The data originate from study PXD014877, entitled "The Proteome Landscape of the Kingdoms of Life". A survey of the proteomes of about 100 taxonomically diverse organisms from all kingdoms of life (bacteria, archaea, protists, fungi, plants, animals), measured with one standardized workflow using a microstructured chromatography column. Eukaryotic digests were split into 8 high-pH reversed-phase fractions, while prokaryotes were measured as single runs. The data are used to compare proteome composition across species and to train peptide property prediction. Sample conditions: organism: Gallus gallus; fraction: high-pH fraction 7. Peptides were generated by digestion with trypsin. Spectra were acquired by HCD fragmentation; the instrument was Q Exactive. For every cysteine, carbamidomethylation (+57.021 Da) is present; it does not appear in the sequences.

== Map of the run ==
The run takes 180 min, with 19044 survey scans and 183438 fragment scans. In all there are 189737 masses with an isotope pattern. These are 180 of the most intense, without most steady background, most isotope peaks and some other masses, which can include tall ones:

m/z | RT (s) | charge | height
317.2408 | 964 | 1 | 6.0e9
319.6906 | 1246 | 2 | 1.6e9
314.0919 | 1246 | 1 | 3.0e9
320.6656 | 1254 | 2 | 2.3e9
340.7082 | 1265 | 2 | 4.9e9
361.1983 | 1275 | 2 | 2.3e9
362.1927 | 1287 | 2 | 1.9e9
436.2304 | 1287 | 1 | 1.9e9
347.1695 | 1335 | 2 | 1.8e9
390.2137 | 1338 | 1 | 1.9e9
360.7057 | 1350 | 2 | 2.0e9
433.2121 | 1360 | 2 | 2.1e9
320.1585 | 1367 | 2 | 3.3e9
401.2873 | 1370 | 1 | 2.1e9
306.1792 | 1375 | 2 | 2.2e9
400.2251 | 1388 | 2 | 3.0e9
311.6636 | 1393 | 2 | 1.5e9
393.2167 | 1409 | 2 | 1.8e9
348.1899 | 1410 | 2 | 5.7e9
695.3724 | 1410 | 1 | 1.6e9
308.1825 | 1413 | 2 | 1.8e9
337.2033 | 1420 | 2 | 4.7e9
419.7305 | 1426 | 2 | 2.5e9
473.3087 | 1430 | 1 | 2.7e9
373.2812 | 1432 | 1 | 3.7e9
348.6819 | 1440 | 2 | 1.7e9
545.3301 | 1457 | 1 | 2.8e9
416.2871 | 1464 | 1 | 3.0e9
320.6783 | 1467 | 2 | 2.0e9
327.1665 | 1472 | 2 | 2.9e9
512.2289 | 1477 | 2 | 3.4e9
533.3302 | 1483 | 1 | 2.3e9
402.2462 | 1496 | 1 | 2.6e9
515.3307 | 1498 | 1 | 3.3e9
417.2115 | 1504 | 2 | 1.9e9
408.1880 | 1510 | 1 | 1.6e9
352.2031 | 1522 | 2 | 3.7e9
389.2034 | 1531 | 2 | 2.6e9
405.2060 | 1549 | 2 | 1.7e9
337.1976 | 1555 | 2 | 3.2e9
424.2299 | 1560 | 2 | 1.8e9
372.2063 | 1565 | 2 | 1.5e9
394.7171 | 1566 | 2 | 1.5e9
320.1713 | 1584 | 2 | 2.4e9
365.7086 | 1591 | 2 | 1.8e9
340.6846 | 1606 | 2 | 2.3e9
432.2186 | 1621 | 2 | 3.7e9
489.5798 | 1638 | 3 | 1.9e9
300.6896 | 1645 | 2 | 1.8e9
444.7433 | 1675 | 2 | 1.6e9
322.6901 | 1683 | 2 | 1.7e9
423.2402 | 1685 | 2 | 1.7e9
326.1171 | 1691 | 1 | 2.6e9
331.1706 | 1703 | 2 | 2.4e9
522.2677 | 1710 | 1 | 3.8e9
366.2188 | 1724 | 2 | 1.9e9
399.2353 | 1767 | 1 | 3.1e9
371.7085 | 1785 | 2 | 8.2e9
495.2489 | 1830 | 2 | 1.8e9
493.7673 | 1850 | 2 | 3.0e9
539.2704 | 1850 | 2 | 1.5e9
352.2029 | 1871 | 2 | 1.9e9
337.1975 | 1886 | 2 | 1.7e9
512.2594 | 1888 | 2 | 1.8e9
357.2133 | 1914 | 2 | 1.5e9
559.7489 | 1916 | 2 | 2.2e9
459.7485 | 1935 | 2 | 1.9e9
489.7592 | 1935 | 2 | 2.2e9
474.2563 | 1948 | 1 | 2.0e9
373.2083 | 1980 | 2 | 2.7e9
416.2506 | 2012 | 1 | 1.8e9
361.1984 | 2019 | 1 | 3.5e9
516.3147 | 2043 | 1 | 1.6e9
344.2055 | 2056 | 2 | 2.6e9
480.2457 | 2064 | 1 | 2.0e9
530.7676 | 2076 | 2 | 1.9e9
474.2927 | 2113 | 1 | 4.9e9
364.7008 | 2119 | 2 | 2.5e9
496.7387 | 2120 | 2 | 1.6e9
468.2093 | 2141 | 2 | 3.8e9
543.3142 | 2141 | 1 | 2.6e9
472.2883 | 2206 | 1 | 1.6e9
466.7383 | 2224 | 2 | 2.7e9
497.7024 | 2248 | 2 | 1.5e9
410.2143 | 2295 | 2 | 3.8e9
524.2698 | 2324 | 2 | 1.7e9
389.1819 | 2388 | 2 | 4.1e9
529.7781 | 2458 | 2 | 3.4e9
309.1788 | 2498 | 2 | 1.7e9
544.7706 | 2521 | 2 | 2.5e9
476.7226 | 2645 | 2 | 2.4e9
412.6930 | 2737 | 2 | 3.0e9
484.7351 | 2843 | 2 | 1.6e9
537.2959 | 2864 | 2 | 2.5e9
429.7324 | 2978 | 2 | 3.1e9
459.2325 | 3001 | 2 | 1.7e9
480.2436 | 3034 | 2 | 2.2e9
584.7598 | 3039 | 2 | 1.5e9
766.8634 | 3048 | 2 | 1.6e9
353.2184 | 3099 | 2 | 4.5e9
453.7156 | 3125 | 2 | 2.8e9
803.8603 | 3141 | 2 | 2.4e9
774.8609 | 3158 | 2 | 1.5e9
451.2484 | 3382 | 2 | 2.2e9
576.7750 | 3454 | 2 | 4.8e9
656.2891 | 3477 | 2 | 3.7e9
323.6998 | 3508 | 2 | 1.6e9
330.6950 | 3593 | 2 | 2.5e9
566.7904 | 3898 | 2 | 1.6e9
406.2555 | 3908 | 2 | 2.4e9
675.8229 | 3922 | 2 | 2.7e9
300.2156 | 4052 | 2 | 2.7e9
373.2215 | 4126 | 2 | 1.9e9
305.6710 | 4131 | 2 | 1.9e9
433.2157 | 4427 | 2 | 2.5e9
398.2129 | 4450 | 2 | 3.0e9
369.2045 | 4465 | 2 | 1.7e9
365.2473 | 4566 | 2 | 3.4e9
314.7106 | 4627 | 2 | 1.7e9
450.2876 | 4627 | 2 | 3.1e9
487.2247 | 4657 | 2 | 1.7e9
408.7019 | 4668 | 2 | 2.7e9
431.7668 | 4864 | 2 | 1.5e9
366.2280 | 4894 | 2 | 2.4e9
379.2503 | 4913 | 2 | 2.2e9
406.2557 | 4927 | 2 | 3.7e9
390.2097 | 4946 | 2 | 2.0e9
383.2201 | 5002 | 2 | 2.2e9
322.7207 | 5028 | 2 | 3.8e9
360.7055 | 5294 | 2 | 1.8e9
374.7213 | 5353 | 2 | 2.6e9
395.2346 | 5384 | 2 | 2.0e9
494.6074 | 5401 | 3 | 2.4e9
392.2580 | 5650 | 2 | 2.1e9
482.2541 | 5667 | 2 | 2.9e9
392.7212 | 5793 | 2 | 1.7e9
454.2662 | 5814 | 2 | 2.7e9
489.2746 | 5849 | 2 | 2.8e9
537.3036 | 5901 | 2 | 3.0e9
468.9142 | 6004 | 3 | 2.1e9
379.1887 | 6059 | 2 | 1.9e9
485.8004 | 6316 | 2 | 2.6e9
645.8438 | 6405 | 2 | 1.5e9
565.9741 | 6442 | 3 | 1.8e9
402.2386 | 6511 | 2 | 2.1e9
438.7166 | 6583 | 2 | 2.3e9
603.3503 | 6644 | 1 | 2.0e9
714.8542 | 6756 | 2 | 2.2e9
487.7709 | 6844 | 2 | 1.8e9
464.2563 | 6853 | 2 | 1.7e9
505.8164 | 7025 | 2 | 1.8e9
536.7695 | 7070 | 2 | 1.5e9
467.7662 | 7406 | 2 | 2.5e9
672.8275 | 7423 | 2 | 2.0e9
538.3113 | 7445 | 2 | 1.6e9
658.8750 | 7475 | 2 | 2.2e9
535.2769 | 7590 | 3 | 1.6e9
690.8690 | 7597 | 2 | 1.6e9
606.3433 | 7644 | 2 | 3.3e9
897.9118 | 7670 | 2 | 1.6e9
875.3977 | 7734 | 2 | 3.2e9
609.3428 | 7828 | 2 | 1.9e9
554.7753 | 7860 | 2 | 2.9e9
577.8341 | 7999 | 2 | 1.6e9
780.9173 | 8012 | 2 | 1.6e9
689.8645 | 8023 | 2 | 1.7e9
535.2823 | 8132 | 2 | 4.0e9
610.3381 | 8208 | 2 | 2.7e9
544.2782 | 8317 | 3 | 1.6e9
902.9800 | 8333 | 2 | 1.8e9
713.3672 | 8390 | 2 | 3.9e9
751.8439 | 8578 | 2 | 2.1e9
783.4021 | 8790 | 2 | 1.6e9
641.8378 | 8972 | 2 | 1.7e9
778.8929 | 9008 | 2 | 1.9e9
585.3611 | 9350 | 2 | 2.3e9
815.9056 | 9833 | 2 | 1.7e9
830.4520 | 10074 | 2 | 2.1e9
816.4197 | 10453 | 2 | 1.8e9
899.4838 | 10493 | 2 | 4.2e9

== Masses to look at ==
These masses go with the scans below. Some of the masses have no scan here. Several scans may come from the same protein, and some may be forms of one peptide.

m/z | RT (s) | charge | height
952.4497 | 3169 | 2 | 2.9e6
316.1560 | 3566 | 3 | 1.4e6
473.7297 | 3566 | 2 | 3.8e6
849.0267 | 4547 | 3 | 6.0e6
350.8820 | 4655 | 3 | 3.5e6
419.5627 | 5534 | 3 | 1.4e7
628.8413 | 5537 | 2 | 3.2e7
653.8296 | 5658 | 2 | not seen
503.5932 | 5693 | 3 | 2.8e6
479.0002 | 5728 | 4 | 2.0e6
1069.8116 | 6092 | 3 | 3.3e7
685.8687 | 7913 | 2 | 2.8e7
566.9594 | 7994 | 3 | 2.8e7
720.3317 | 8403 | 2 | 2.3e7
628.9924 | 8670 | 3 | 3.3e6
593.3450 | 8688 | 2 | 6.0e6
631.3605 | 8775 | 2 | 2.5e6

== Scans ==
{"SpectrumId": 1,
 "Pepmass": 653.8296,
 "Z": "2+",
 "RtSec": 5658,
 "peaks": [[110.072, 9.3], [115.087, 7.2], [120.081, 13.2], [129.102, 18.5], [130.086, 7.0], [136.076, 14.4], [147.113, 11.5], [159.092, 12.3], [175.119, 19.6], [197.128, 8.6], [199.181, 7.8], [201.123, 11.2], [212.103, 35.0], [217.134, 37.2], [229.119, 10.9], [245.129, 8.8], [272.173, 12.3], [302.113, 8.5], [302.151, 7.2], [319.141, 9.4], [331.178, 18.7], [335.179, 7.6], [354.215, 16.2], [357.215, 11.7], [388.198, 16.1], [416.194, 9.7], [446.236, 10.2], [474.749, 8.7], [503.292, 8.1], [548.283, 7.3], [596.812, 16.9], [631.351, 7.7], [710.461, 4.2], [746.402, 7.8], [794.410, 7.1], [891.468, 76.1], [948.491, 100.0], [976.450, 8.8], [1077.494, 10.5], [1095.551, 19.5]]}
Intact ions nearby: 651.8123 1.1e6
Possible peptides:
1. GGPFGPYQQSLR	99%
Peak assignments: 120.081 (Imm-F), 136.076 (Imm-Y), 175.119 (y1), 201.123 (internal SL), 212.103 (b3), 217.134 (internal PF-CO), 245.129 (internal PF), 302.151 (internal GPF), 388.198 (a5), 416.194 (b5), 446.236 (y7(2+)), 474.749 (y8(2+)), 503.292 (y4), 548.283 (y9(2+)), 596.812 (y10(2+)), 631.351 (y5), 794.410 (y6), 891.468 (y7), 948.491 (y8), 1095.551 (y9)

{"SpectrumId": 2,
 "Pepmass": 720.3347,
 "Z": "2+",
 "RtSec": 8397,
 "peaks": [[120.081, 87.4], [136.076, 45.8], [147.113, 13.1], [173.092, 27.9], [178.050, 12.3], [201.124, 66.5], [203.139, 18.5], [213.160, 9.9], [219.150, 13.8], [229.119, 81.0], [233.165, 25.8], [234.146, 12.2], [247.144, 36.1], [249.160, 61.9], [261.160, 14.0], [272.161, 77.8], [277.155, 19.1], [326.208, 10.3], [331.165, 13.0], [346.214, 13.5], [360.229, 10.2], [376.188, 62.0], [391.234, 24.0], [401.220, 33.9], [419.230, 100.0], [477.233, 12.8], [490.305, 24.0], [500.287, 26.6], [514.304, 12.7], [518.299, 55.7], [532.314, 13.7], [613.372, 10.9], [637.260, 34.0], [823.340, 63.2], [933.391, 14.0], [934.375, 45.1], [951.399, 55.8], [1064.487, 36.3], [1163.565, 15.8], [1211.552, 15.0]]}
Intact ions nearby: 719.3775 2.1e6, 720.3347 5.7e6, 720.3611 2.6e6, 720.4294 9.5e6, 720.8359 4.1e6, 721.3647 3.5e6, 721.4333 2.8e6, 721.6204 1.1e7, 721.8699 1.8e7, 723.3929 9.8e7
Possible peptides:
1. DLFIQWCQDSK	99%
Peak assignments: 120.081 (Imm-F), 147.113 (y1), 201.124 (a2), 229.119 (b2), 233.165 (internal LF-CO), 234.146 (y2), 261.160 (internal LF), 331.165 (y3-H2O), 376.188 (b3), 477.233 (y4), 637.260 (y5), 823.340 (y6), 933.391 (y7-H2O), 934.375 (y7-NH3), 951.399 (y7), 1064.487 (y8), 1211.552 (y9)

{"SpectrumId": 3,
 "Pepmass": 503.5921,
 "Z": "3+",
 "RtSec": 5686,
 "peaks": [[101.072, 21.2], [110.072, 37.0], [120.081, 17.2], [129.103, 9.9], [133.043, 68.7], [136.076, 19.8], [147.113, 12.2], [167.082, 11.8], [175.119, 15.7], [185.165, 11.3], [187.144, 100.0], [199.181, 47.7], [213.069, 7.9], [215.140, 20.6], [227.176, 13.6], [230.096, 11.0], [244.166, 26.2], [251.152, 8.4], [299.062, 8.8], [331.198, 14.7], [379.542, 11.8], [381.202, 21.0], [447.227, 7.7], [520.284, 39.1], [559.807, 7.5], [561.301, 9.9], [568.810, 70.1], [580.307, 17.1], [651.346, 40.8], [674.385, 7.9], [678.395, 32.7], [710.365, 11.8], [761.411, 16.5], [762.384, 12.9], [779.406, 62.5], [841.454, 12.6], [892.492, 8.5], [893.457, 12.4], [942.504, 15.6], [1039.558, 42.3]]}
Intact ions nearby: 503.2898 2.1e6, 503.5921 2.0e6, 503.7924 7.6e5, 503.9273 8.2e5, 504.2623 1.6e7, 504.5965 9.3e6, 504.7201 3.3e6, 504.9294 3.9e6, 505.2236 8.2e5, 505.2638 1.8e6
Possible peptides:
1. HLSLCHSLSDLAR	90%
Peak assignments: 110.072 (Imm-H), 133.043 (Imm-C(cam)), 175.119 (y1), 251.152 (b2), 561.301 (y5), 674.385 (y6), 761.411 (y7)

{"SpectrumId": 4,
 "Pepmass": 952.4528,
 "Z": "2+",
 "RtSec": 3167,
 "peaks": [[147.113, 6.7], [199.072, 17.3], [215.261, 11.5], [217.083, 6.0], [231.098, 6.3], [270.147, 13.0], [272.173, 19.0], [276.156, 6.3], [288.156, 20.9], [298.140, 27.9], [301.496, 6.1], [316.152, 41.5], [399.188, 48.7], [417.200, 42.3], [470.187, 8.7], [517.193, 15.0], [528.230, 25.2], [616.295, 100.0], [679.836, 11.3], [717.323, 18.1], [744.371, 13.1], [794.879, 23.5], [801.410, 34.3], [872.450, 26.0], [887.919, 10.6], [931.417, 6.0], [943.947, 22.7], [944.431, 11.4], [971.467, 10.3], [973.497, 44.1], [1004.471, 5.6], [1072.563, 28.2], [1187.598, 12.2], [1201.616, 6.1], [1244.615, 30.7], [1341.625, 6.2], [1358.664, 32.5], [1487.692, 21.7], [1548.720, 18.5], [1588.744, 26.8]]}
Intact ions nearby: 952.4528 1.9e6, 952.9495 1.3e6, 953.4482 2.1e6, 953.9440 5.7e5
Possible peptides:
1. (ac)-SSVTENGDVTAGKPNEEK	90%
Peak assignments: 147.113 (y1), 199.072 (b2-H2O), 217.083 (b2), 231.098 (internal TE), 276.156 (y2), 288.156 (a3), 298.140 (b3-H2O), 316.152 (b3), 399.188 (b4-H2O), 417.200 (b4), 470.187 (internal PNEE), 528.230 (b5-H2O), 616.295 (y5), 679.836 (y13(2+)), 794.879 (y15(2+)), 801.410 (y7), 872.450 (y8), 943.947 (p-NH3(2+)), 973.497 (y9), 1072.563 (y10), 1187.598 (y11), 1244.615 (y12), 1341.625 (y13-NH3), 1358.664 (y13), 1487.692 (y14), 1588.744 (y15)

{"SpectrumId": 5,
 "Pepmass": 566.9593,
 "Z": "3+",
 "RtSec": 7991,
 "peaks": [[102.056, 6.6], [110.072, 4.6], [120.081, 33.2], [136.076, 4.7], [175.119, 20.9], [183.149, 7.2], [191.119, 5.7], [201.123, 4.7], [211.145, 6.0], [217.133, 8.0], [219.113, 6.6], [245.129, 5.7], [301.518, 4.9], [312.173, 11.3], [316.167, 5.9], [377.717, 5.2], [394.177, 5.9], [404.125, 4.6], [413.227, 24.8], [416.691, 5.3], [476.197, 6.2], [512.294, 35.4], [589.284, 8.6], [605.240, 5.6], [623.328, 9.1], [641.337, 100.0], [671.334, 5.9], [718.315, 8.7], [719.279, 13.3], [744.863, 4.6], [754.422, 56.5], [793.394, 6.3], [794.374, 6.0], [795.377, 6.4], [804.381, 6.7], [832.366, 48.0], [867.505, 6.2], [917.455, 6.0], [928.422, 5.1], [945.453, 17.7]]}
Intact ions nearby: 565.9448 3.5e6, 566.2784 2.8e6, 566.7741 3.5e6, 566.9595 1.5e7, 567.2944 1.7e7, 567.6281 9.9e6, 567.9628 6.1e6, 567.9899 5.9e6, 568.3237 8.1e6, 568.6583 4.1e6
Possible peptides:
1. LPFACENIIEVTHR	99%
Peak assignments: 102.056 (Imm-E), 110.072 (Imm-H), 120.081 (Imm-F), 175.119 (y1), 183.149 (a2), 191.119 (internal FA-CO), 201.123 (internal VT), 211.145 (b2), 217.133 (internal PF-CO), 219.113 (internal FA), 245.129 (internal PF), 316.167 (internal PFA), 377.717 (y6(2+)), 404.125 (internal CEN), 413.227 (y3), 476.197 (internal PFAC), 512.294 (y4), 589.284 (b5), 605.240 (internal PFACE), 623.328 (y5-H2O), 641.337 (y5), 671.334 (y11(2+)), 719.279 (internal PFACEN), 744.863 (y12(2+)), 754.422 (y6), 793.394 (y13(2+)), 832.366 (b7), 867.505 (y7), 917.455 (a8), 928.422 (b8-NH3), 945.453 (b8)

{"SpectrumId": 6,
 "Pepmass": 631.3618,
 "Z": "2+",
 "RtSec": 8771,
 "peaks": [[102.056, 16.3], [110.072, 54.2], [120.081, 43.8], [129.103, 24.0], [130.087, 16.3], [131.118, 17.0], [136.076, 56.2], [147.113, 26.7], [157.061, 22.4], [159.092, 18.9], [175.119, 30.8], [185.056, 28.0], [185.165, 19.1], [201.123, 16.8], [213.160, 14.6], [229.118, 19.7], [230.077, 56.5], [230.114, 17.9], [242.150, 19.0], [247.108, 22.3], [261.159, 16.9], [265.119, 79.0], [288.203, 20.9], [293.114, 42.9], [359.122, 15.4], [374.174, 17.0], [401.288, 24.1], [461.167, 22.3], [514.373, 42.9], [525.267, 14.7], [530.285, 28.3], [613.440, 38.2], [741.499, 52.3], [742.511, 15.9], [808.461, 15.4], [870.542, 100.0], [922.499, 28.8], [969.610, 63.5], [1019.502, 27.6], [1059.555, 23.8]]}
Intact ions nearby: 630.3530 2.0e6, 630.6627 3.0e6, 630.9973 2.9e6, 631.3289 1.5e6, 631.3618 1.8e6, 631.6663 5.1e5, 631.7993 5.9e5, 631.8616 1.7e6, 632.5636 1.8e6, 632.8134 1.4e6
Possible peptides:
1. EYVEQVLLLR	99%
Peak assignments: 102.056 (a1), 136.076 (Imm-Y), 175.119 (y1), 185.165 (internal VL-CO), 201.123 (internal VE-CO), 213.160 (internal VL), 229.118 (internal VE), 265.119 (a2), 288.203 (y2), 293.114 (b2), 374.174 (b3-H2O), 401.288 (y3), 514.373 (y4), 613.440 (y5), 741.499 (y6), 870.542 (y7), 969.610 (y8)

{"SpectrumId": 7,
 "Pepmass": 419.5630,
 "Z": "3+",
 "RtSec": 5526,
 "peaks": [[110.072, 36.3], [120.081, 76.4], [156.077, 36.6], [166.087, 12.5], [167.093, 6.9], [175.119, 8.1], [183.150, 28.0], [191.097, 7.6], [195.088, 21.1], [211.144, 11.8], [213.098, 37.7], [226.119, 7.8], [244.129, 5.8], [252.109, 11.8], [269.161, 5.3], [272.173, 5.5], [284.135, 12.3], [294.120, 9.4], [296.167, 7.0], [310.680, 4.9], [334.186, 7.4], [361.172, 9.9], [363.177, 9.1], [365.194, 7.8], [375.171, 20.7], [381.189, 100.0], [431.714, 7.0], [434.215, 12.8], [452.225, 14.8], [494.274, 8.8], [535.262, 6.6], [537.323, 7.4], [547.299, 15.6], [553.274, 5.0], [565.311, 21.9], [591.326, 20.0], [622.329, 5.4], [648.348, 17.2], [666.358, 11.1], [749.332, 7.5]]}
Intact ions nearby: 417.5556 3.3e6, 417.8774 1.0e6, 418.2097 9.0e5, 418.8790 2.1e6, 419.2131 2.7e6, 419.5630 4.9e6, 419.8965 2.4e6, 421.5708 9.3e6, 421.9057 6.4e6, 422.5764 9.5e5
Possible peptides:
1. GHGLSITPLPAGH	99%
Peak assignments: 110.072 (Imm-H), 156.077 (y1), 167.093 (a2), 183.150 (internal PL-CO), 191.097 (y4(2+)), 195.088 (b2), 211.144 (internal PL), 213.098 (y2), 226.119 (internal PAG), 252.109 (b3), 284.135 (y3), 296.167 (y6(2+)), 363.177 (y4-H2O), 365.194 (b4), 381.189 (y4), 434.215 (b5-H2O), 452.225 (b5), 494.274 (y5), 547.299 (b6-H2O), 565.311 (b6), 591.326 (y6), 648.348 (b7-H2O), 666.358 (b7)

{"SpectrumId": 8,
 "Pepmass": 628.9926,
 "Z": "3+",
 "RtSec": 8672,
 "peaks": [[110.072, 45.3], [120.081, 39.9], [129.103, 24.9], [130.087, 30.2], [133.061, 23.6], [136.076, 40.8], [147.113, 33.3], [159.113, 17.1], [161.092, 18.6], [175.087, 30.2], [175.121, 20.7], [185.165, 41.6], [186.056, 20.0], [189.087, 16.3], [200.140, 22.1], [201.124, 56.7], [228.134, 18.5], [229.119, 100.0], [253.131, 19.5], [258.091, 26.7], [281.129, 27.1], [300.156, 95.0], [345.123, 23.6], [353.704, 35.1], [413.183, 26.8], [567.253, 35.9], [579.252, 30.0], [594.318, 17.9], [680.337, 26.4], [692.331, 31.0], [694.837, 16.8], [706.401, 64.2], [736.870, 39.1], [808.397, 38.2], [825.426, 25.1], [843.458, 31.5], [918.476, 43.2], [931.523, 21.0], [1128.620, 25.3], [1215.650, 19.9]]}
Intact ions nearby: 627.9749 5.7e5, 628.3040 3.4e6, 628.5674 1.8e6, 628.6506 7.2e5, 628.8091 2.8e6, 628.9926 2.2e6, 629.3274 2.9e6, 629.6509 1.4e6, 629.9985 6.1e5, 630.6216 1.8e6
Possible peptides:
1. DLALPCSPLPDPHSPLR	99%
Peak assignments: 110.072 (Imm-H), 175.121 (y1), 201.124 (a2), 228.134 (y4-NH3(2+)), 229.119 (b2), 258.091 (internal PC), 300.156 (b3), 345.123 (internal PCS), 353.704 (y6(2+)), 706.401 (y6), 736.870 (y13(2+)), 918.476 (y8), 1128.620 (y10), 1215.650 (y11)

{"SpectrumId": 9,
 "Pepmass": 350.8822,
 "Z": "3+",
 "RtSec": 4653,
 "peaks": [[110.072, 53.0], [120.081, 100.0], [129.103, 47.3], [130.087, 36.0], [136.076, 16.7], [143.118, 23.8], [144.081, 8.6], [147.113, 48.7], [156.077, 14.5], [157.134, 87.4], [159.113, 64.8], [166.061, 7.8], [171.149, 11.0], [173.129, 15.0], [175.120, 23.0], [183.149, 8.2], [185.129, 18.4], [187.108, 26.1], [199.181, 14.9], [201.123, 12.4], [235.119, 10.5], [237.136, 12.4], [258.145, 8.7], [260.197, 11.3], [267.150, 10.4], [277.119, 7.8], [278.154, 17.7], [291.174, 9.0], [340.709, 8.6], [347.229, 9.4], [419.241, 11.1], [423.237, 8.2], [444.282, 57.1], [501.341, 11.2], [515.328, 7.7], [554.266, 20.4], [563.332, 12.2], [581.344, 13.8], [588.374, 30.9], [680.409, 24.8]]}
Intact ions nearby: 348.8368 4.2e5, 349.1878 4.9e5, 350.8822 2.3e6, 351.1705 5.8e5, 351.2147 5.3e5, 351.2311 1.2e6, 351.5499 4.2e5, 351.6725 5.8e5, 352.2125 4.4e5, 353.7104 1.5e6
Possible peptides:
1. ALSVVHPSLK	99%
Peak assignments: 110.072 (Imm-H), 129.103 (y1-H2O), 130.087 (y1-NH3), 147.113 (y1), 157.134 (a2), 159.113 (internal SV-CO), 173.129 (internal LS-CO), 185.129 (b2), 187.108 (internal SV), 201.123 (internal LS), 235.119 (internal HP), 237.136 (internal VH), 260.197 (y2), 291.174 (y5(2+)), 340.709 (y6(2+)), 347.229 (y3), 423.237 (internal SVVH), 444.282 (y4), 563.332 (y5-H2O), 581.344 (y5), 680.409 (y6)

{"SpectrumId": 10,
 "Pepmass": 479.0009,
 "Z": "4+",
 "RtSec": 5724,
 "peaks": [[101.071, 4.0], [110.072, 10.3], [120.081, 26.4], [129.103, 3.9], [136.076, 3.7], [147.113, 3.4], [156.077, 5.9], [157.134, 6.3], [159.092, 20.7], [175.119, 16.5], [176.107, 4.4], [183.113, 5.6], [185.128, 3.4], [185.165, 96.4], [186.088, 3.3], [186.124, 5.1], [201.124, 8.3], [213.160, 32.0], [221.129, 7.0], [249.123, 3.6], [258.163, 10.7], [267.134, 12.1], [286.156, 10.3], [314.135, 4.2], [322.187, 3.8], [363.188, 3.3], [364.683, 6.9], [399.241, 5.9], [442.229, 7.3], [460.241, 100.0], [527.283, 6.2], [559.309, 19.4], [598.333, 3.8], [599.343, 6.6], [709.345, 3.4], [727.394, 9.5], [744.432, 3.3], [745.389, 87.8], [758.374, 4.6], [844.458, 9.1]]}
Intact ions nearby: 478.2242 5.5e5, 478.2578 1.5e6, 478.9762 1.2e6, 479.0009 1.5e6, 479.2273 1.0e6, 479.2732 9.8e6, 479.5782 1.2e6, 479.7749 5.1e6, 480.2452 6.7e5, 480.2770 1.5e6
Possible peptides:
1. GAAAQAGERESGVVAVSPEK	30%
2. LANVVDDHHMGISHVLR	10%
3. none of these	60%
Peak assignments for the leading candidate: 101.071 (a2), 129.103 (y1-H2O), 147.113 (y1), 314.135 (internal SPE), 442.229 (y4-H2O), 460.241 (y4), 559.309 (y5)

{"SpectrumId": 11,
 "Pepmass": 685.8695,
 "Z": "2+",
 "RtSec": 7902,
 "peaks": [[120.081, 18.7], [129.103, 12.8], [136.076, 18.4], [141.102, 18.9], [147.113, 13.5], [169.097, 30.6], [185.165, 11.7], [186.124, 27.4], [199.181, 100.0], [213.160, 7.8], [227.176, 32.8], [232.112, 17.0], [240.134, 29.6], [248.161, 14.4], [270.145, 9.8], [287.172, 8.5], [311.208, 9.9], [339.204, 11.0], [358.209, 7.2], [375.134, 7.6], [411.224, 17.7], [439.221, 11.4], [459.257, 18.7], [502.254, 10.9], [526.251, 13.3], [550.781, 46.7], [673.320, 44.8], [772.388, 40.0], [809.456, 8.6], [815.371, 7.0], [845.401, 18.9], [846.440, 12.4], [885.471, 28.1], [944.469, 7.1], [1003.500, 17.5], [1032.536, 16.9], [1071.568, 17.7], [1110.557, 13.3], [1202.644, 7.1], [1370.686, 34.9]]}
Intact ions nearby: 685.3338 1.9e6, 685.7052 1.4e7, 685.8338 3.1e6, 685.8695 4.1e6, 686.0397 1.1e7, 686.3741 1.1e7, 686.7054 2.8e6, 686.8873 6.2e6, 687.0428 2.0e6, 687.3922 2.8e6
Possible peptides:
1. PAAVWTIEELNK	80%
2. none of these	20%
Peak assignments: 129.103 (y1-H2O), 141.102 (a2), 147.113 (y1), 169.097 (b2), 240.134 (b3), 311.208 (a4), 339.204 (b4), 1032.536 (y8), 1202.644 (y10)

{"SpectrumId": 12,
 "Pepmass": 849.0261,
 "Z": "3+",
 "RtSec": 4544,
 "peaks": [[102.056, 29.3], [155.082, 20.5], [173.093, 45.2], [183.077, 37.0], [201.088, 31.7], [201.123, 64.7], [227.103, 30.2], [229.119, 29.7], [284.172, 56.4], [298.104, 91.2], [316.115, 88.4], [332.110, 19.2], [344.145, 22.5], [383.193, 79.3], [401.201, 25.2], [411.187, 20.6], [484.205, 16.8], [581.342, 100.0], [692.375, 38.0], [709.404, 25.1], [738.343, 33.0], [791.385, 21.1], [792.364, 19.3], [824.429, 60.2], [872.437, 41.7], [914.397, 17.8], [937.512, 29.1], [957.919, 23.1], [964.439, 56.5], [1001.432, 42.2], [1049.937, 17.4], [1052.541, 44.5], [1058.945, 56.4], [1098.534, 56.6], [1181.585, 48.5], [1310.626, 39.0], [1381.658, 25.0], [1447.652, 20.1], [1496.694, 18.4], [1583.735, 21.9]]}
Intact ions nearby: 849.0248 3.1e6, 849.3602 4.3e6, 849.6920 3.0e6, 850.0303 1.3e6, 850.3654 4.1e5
Possible peptides:
1. EADIDSSDESDAEEDIDQPTVHK	99%
Peak assignments: 102.056 (a1), 173.093 (a2), 183.077 (b2-H2O), 201.088 (b2), 201.123 (internal TV), 229.119 (internal DI), 284.172 (y2), 298.104 (b3-H2O), 316.115 (b3), 332.110 (internal SDE), 344.145 (internal DID), 411.187 (b4-H2O), 581.342 (y5), 692.375 (y6-NH3), 709.404 (y6), 792.364 (y14(2+)), 824.429 (y7), 914.397 (y16(2+)), 937.512 (y8), 957.919 (y17(2+)), 1001.432 (y18(2+)), 1049.937 (y19-H2O(2+)), 1052.541 (y9), 1058.945 (y19(2+)), 1181.585 (y10), 1310.626 (y11), 1381.658 (y12), 1496.694 (y13), 1583.735 (y14)

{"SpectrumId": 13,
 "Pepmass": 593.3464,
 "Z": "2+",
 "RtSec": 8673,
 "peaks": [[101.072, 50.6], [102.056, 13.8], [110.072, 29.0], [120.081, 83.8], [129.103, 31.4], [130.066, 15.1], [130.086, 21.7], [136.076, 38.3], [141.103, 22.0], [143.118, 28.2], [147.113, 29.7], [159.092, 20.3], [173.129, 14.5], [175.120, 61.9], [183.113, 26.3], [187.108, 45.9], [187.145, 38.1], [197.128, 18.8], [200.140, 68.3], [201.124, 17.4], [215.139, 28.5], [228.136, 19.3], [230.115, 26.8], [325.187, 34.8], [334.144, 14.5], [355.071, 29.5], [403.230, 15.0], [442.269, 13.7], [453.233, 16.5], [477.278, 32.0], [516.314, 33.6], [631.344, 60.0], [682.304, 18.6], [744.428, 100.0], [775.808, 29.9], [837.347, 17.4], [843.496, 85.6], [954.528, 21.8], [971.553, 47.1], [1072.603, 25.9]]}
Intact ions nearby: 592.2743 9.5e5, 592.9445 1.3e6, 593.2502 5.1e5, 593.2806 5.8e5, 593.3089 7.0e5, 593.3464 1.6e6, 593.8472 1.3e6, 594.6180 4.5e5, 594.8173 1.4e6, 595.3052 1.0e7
Possible peptides:
1. ITQVIDLLDR	99%
Peak assignments: 101.072 (Imm-Q), 175.120 (y1), 187.145 (a2), 197.128 (b2-H2O), 200.140 (internal QV-CO), 215.139 (b2), 228.136 (internal QV), 230.115 (internal TQ), 325.187 (b3-H2O), 403.230 (y3), 442.269 (b4), 477.278 (y8-H2O(2+)), 516.314 (y4), 631.344 (y5), 744.428 (y6), 843.496 (y7), 954.528 (y8-NH3), 971.553 (y8), 1072.603 (y9)

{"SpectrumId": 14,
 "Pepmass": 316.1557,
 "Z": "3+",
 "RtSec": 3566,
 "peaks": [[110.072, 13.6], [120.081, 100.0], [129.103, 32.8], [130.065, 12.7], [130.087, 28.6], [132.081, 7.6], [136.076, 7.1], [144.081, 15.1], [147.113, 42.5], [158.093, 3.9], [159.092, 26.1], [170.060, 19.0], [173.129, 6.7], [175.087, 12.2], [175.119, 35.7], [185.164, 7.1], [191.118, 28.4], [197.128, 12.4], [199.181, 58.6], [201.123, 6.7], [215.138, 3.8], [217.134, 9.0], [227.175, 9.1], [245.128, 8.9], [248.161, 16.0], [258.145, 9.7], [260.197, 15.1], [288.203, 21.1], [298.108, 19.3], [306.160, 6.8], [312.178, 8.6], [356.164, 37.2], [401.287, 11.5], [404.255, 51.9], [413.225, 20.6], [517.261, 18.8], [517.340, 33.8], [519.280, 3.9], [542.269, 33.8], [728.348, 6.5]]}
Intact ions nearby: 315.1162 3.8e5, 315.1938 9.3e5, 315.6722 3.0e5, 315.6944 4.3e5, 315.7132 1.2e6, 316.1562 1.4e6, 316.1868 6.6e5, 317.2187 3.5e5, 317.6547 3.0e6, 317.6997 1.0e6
Possible peptides:
1. AFWETHR	99%
Peak assignments: 110.072 (Imm-H), 120.081 (Imm-F), 158.093 (y1-NH3), 159.092 (Imm-W), 175.119 (y1), 191.118 (a2), 312.178 (y2), 356.164 (y5-NH3(2+)), 413.225 (y3), 542.269 (y4), 728.348 (y5)

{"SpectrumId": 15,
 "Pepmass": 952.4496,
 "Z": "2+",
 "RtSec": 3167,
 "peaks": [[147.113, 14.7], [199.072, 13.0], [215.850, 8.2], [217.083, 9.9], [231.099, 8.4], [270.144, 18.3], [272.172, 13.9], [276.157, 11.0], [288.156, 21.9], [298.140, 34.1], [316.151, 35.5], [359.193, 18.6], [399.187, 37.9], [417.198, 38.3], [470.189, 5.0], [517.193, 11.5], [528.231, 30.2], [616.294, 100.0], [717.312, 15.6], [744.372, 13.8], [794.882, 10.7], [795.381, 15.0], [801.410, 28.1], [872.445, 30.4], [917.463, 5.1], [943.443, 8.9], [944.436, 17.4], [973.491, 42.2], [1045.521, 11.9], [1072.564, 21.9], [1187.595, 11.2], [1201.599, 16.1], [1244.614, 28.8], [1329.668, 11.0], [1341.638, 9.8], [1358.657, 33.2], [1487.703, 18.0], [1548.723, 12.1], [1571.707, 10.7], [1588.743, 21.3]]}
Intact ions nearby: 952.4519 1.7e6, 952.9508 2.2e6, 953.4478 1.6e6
The same precursor as scan 4 and at about the same time. The peaks in common include that scan's y9, y10, y11, y12, y13, y14, y15 and y15(2+).
Possible peptides:
1. (ac)-SSVTENGDVTAGKPNEEK	99%
Peak assignments: 147.113 (y1), 199.072 (b2-H2O), 217.083 (b2), 231.099 (internal TE), 276.157 (y2), 288.156 (a3), 298.140 (b3-H2O), 316.151 (b3), 399.187 (b4-H2O), 417.198 (b4), 470.189 (internal PNEE), 528.231 (b5-H2O), 616.294 (y5), 717.312 (b7), 794.882 (y15(2+)), 795.381 (y15(2+)+i), 801.410 (y7), 872.445 (y8), 943.443 (p-H2O(2+)), 973.491 (y9), 1072.564 (y10), 1187.595 (y11), 1244.614 (y12), 1341.638 (y13-NH3), 1358.657 (y13), 1487.703 (y14), 1571.707 (y15-NH3), 1588.743 (y15)

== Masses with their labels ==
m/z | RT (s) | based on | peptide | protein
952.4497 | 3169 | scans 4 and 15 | (ac)-SSVTENGDVTAGKPNEEK | PIP5K1B
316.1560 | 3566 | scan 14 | AFWETHR | LIMK1
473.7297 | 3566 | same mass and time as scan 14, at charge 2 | AFWETHR | LIMK1
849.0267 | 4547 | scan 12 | EADIDSSDESDAEEDIDQPTVHK | CPSF2
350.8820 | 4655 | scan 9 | ALSVVHPSLK | TRMT61B
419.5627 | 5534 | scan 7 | GHGLSITPLPAGH | CPSF2
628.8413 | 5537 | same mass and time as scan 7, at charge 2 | GHGLSITPLPAGH | CPSF2
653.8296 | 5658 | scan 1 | GGPFGPYQQSLR | EARS2
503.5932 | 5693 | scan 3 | HLSLCHSLSDLAR | CPSF2
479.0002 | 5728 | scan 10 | GAAAQAGERESGVVAVSPEK (only a guess) | -
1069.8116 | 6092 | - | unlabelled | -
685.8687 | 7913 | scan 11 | PAAVWTIEELNK (uncertain) | EARS2, if the peptide is right
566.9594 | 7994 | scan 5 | LPFACENIIEVTHR | TRMT61B
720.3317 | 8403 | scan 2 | DLFIQWCQDSK | CPSF2
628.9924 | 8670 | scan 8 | DLALPCSPLPDPHSPLR | LIMK1
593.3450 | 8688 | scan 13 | ITQVIDLLDR | TRMT61B
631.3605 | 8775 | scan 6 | EYVEQVLLLR | EARS2

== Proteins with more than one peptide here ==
- Scans 1 and 6: 2 peptides of Nondiscriminating glutamyl-tRNA synthetase EARS2, mitochondrial (EARS2, Q5ZJ66). These scans cover residues 88-99 and 376-385 of its 502 residues. Scan 11 may belong here too.
- Scans 2, 3, 7 and 12: 4 peptides of Cleavage and polyadenylation specificity factor subunit 2 (CPSF2, F1NMN0). These scans cover residues 141-153, 307-319, 340-350 and 414-436 of its 782 residues.
- Scans 5, 9 and 13: 3 peptides of tRNA (adenine(58)-N(1))-methyltransferase (TRMT61B, A0A8V0Z9V7). These scans cover residues 289-298, 310-319 and 325-338 of its 429 residues.
- Scans 8 and 14: 2 peptides of LIM domain kinase 1 (LIMK1, Q8QFP8). These scans cover residues 266-282 and 634-640 of its 662 residues.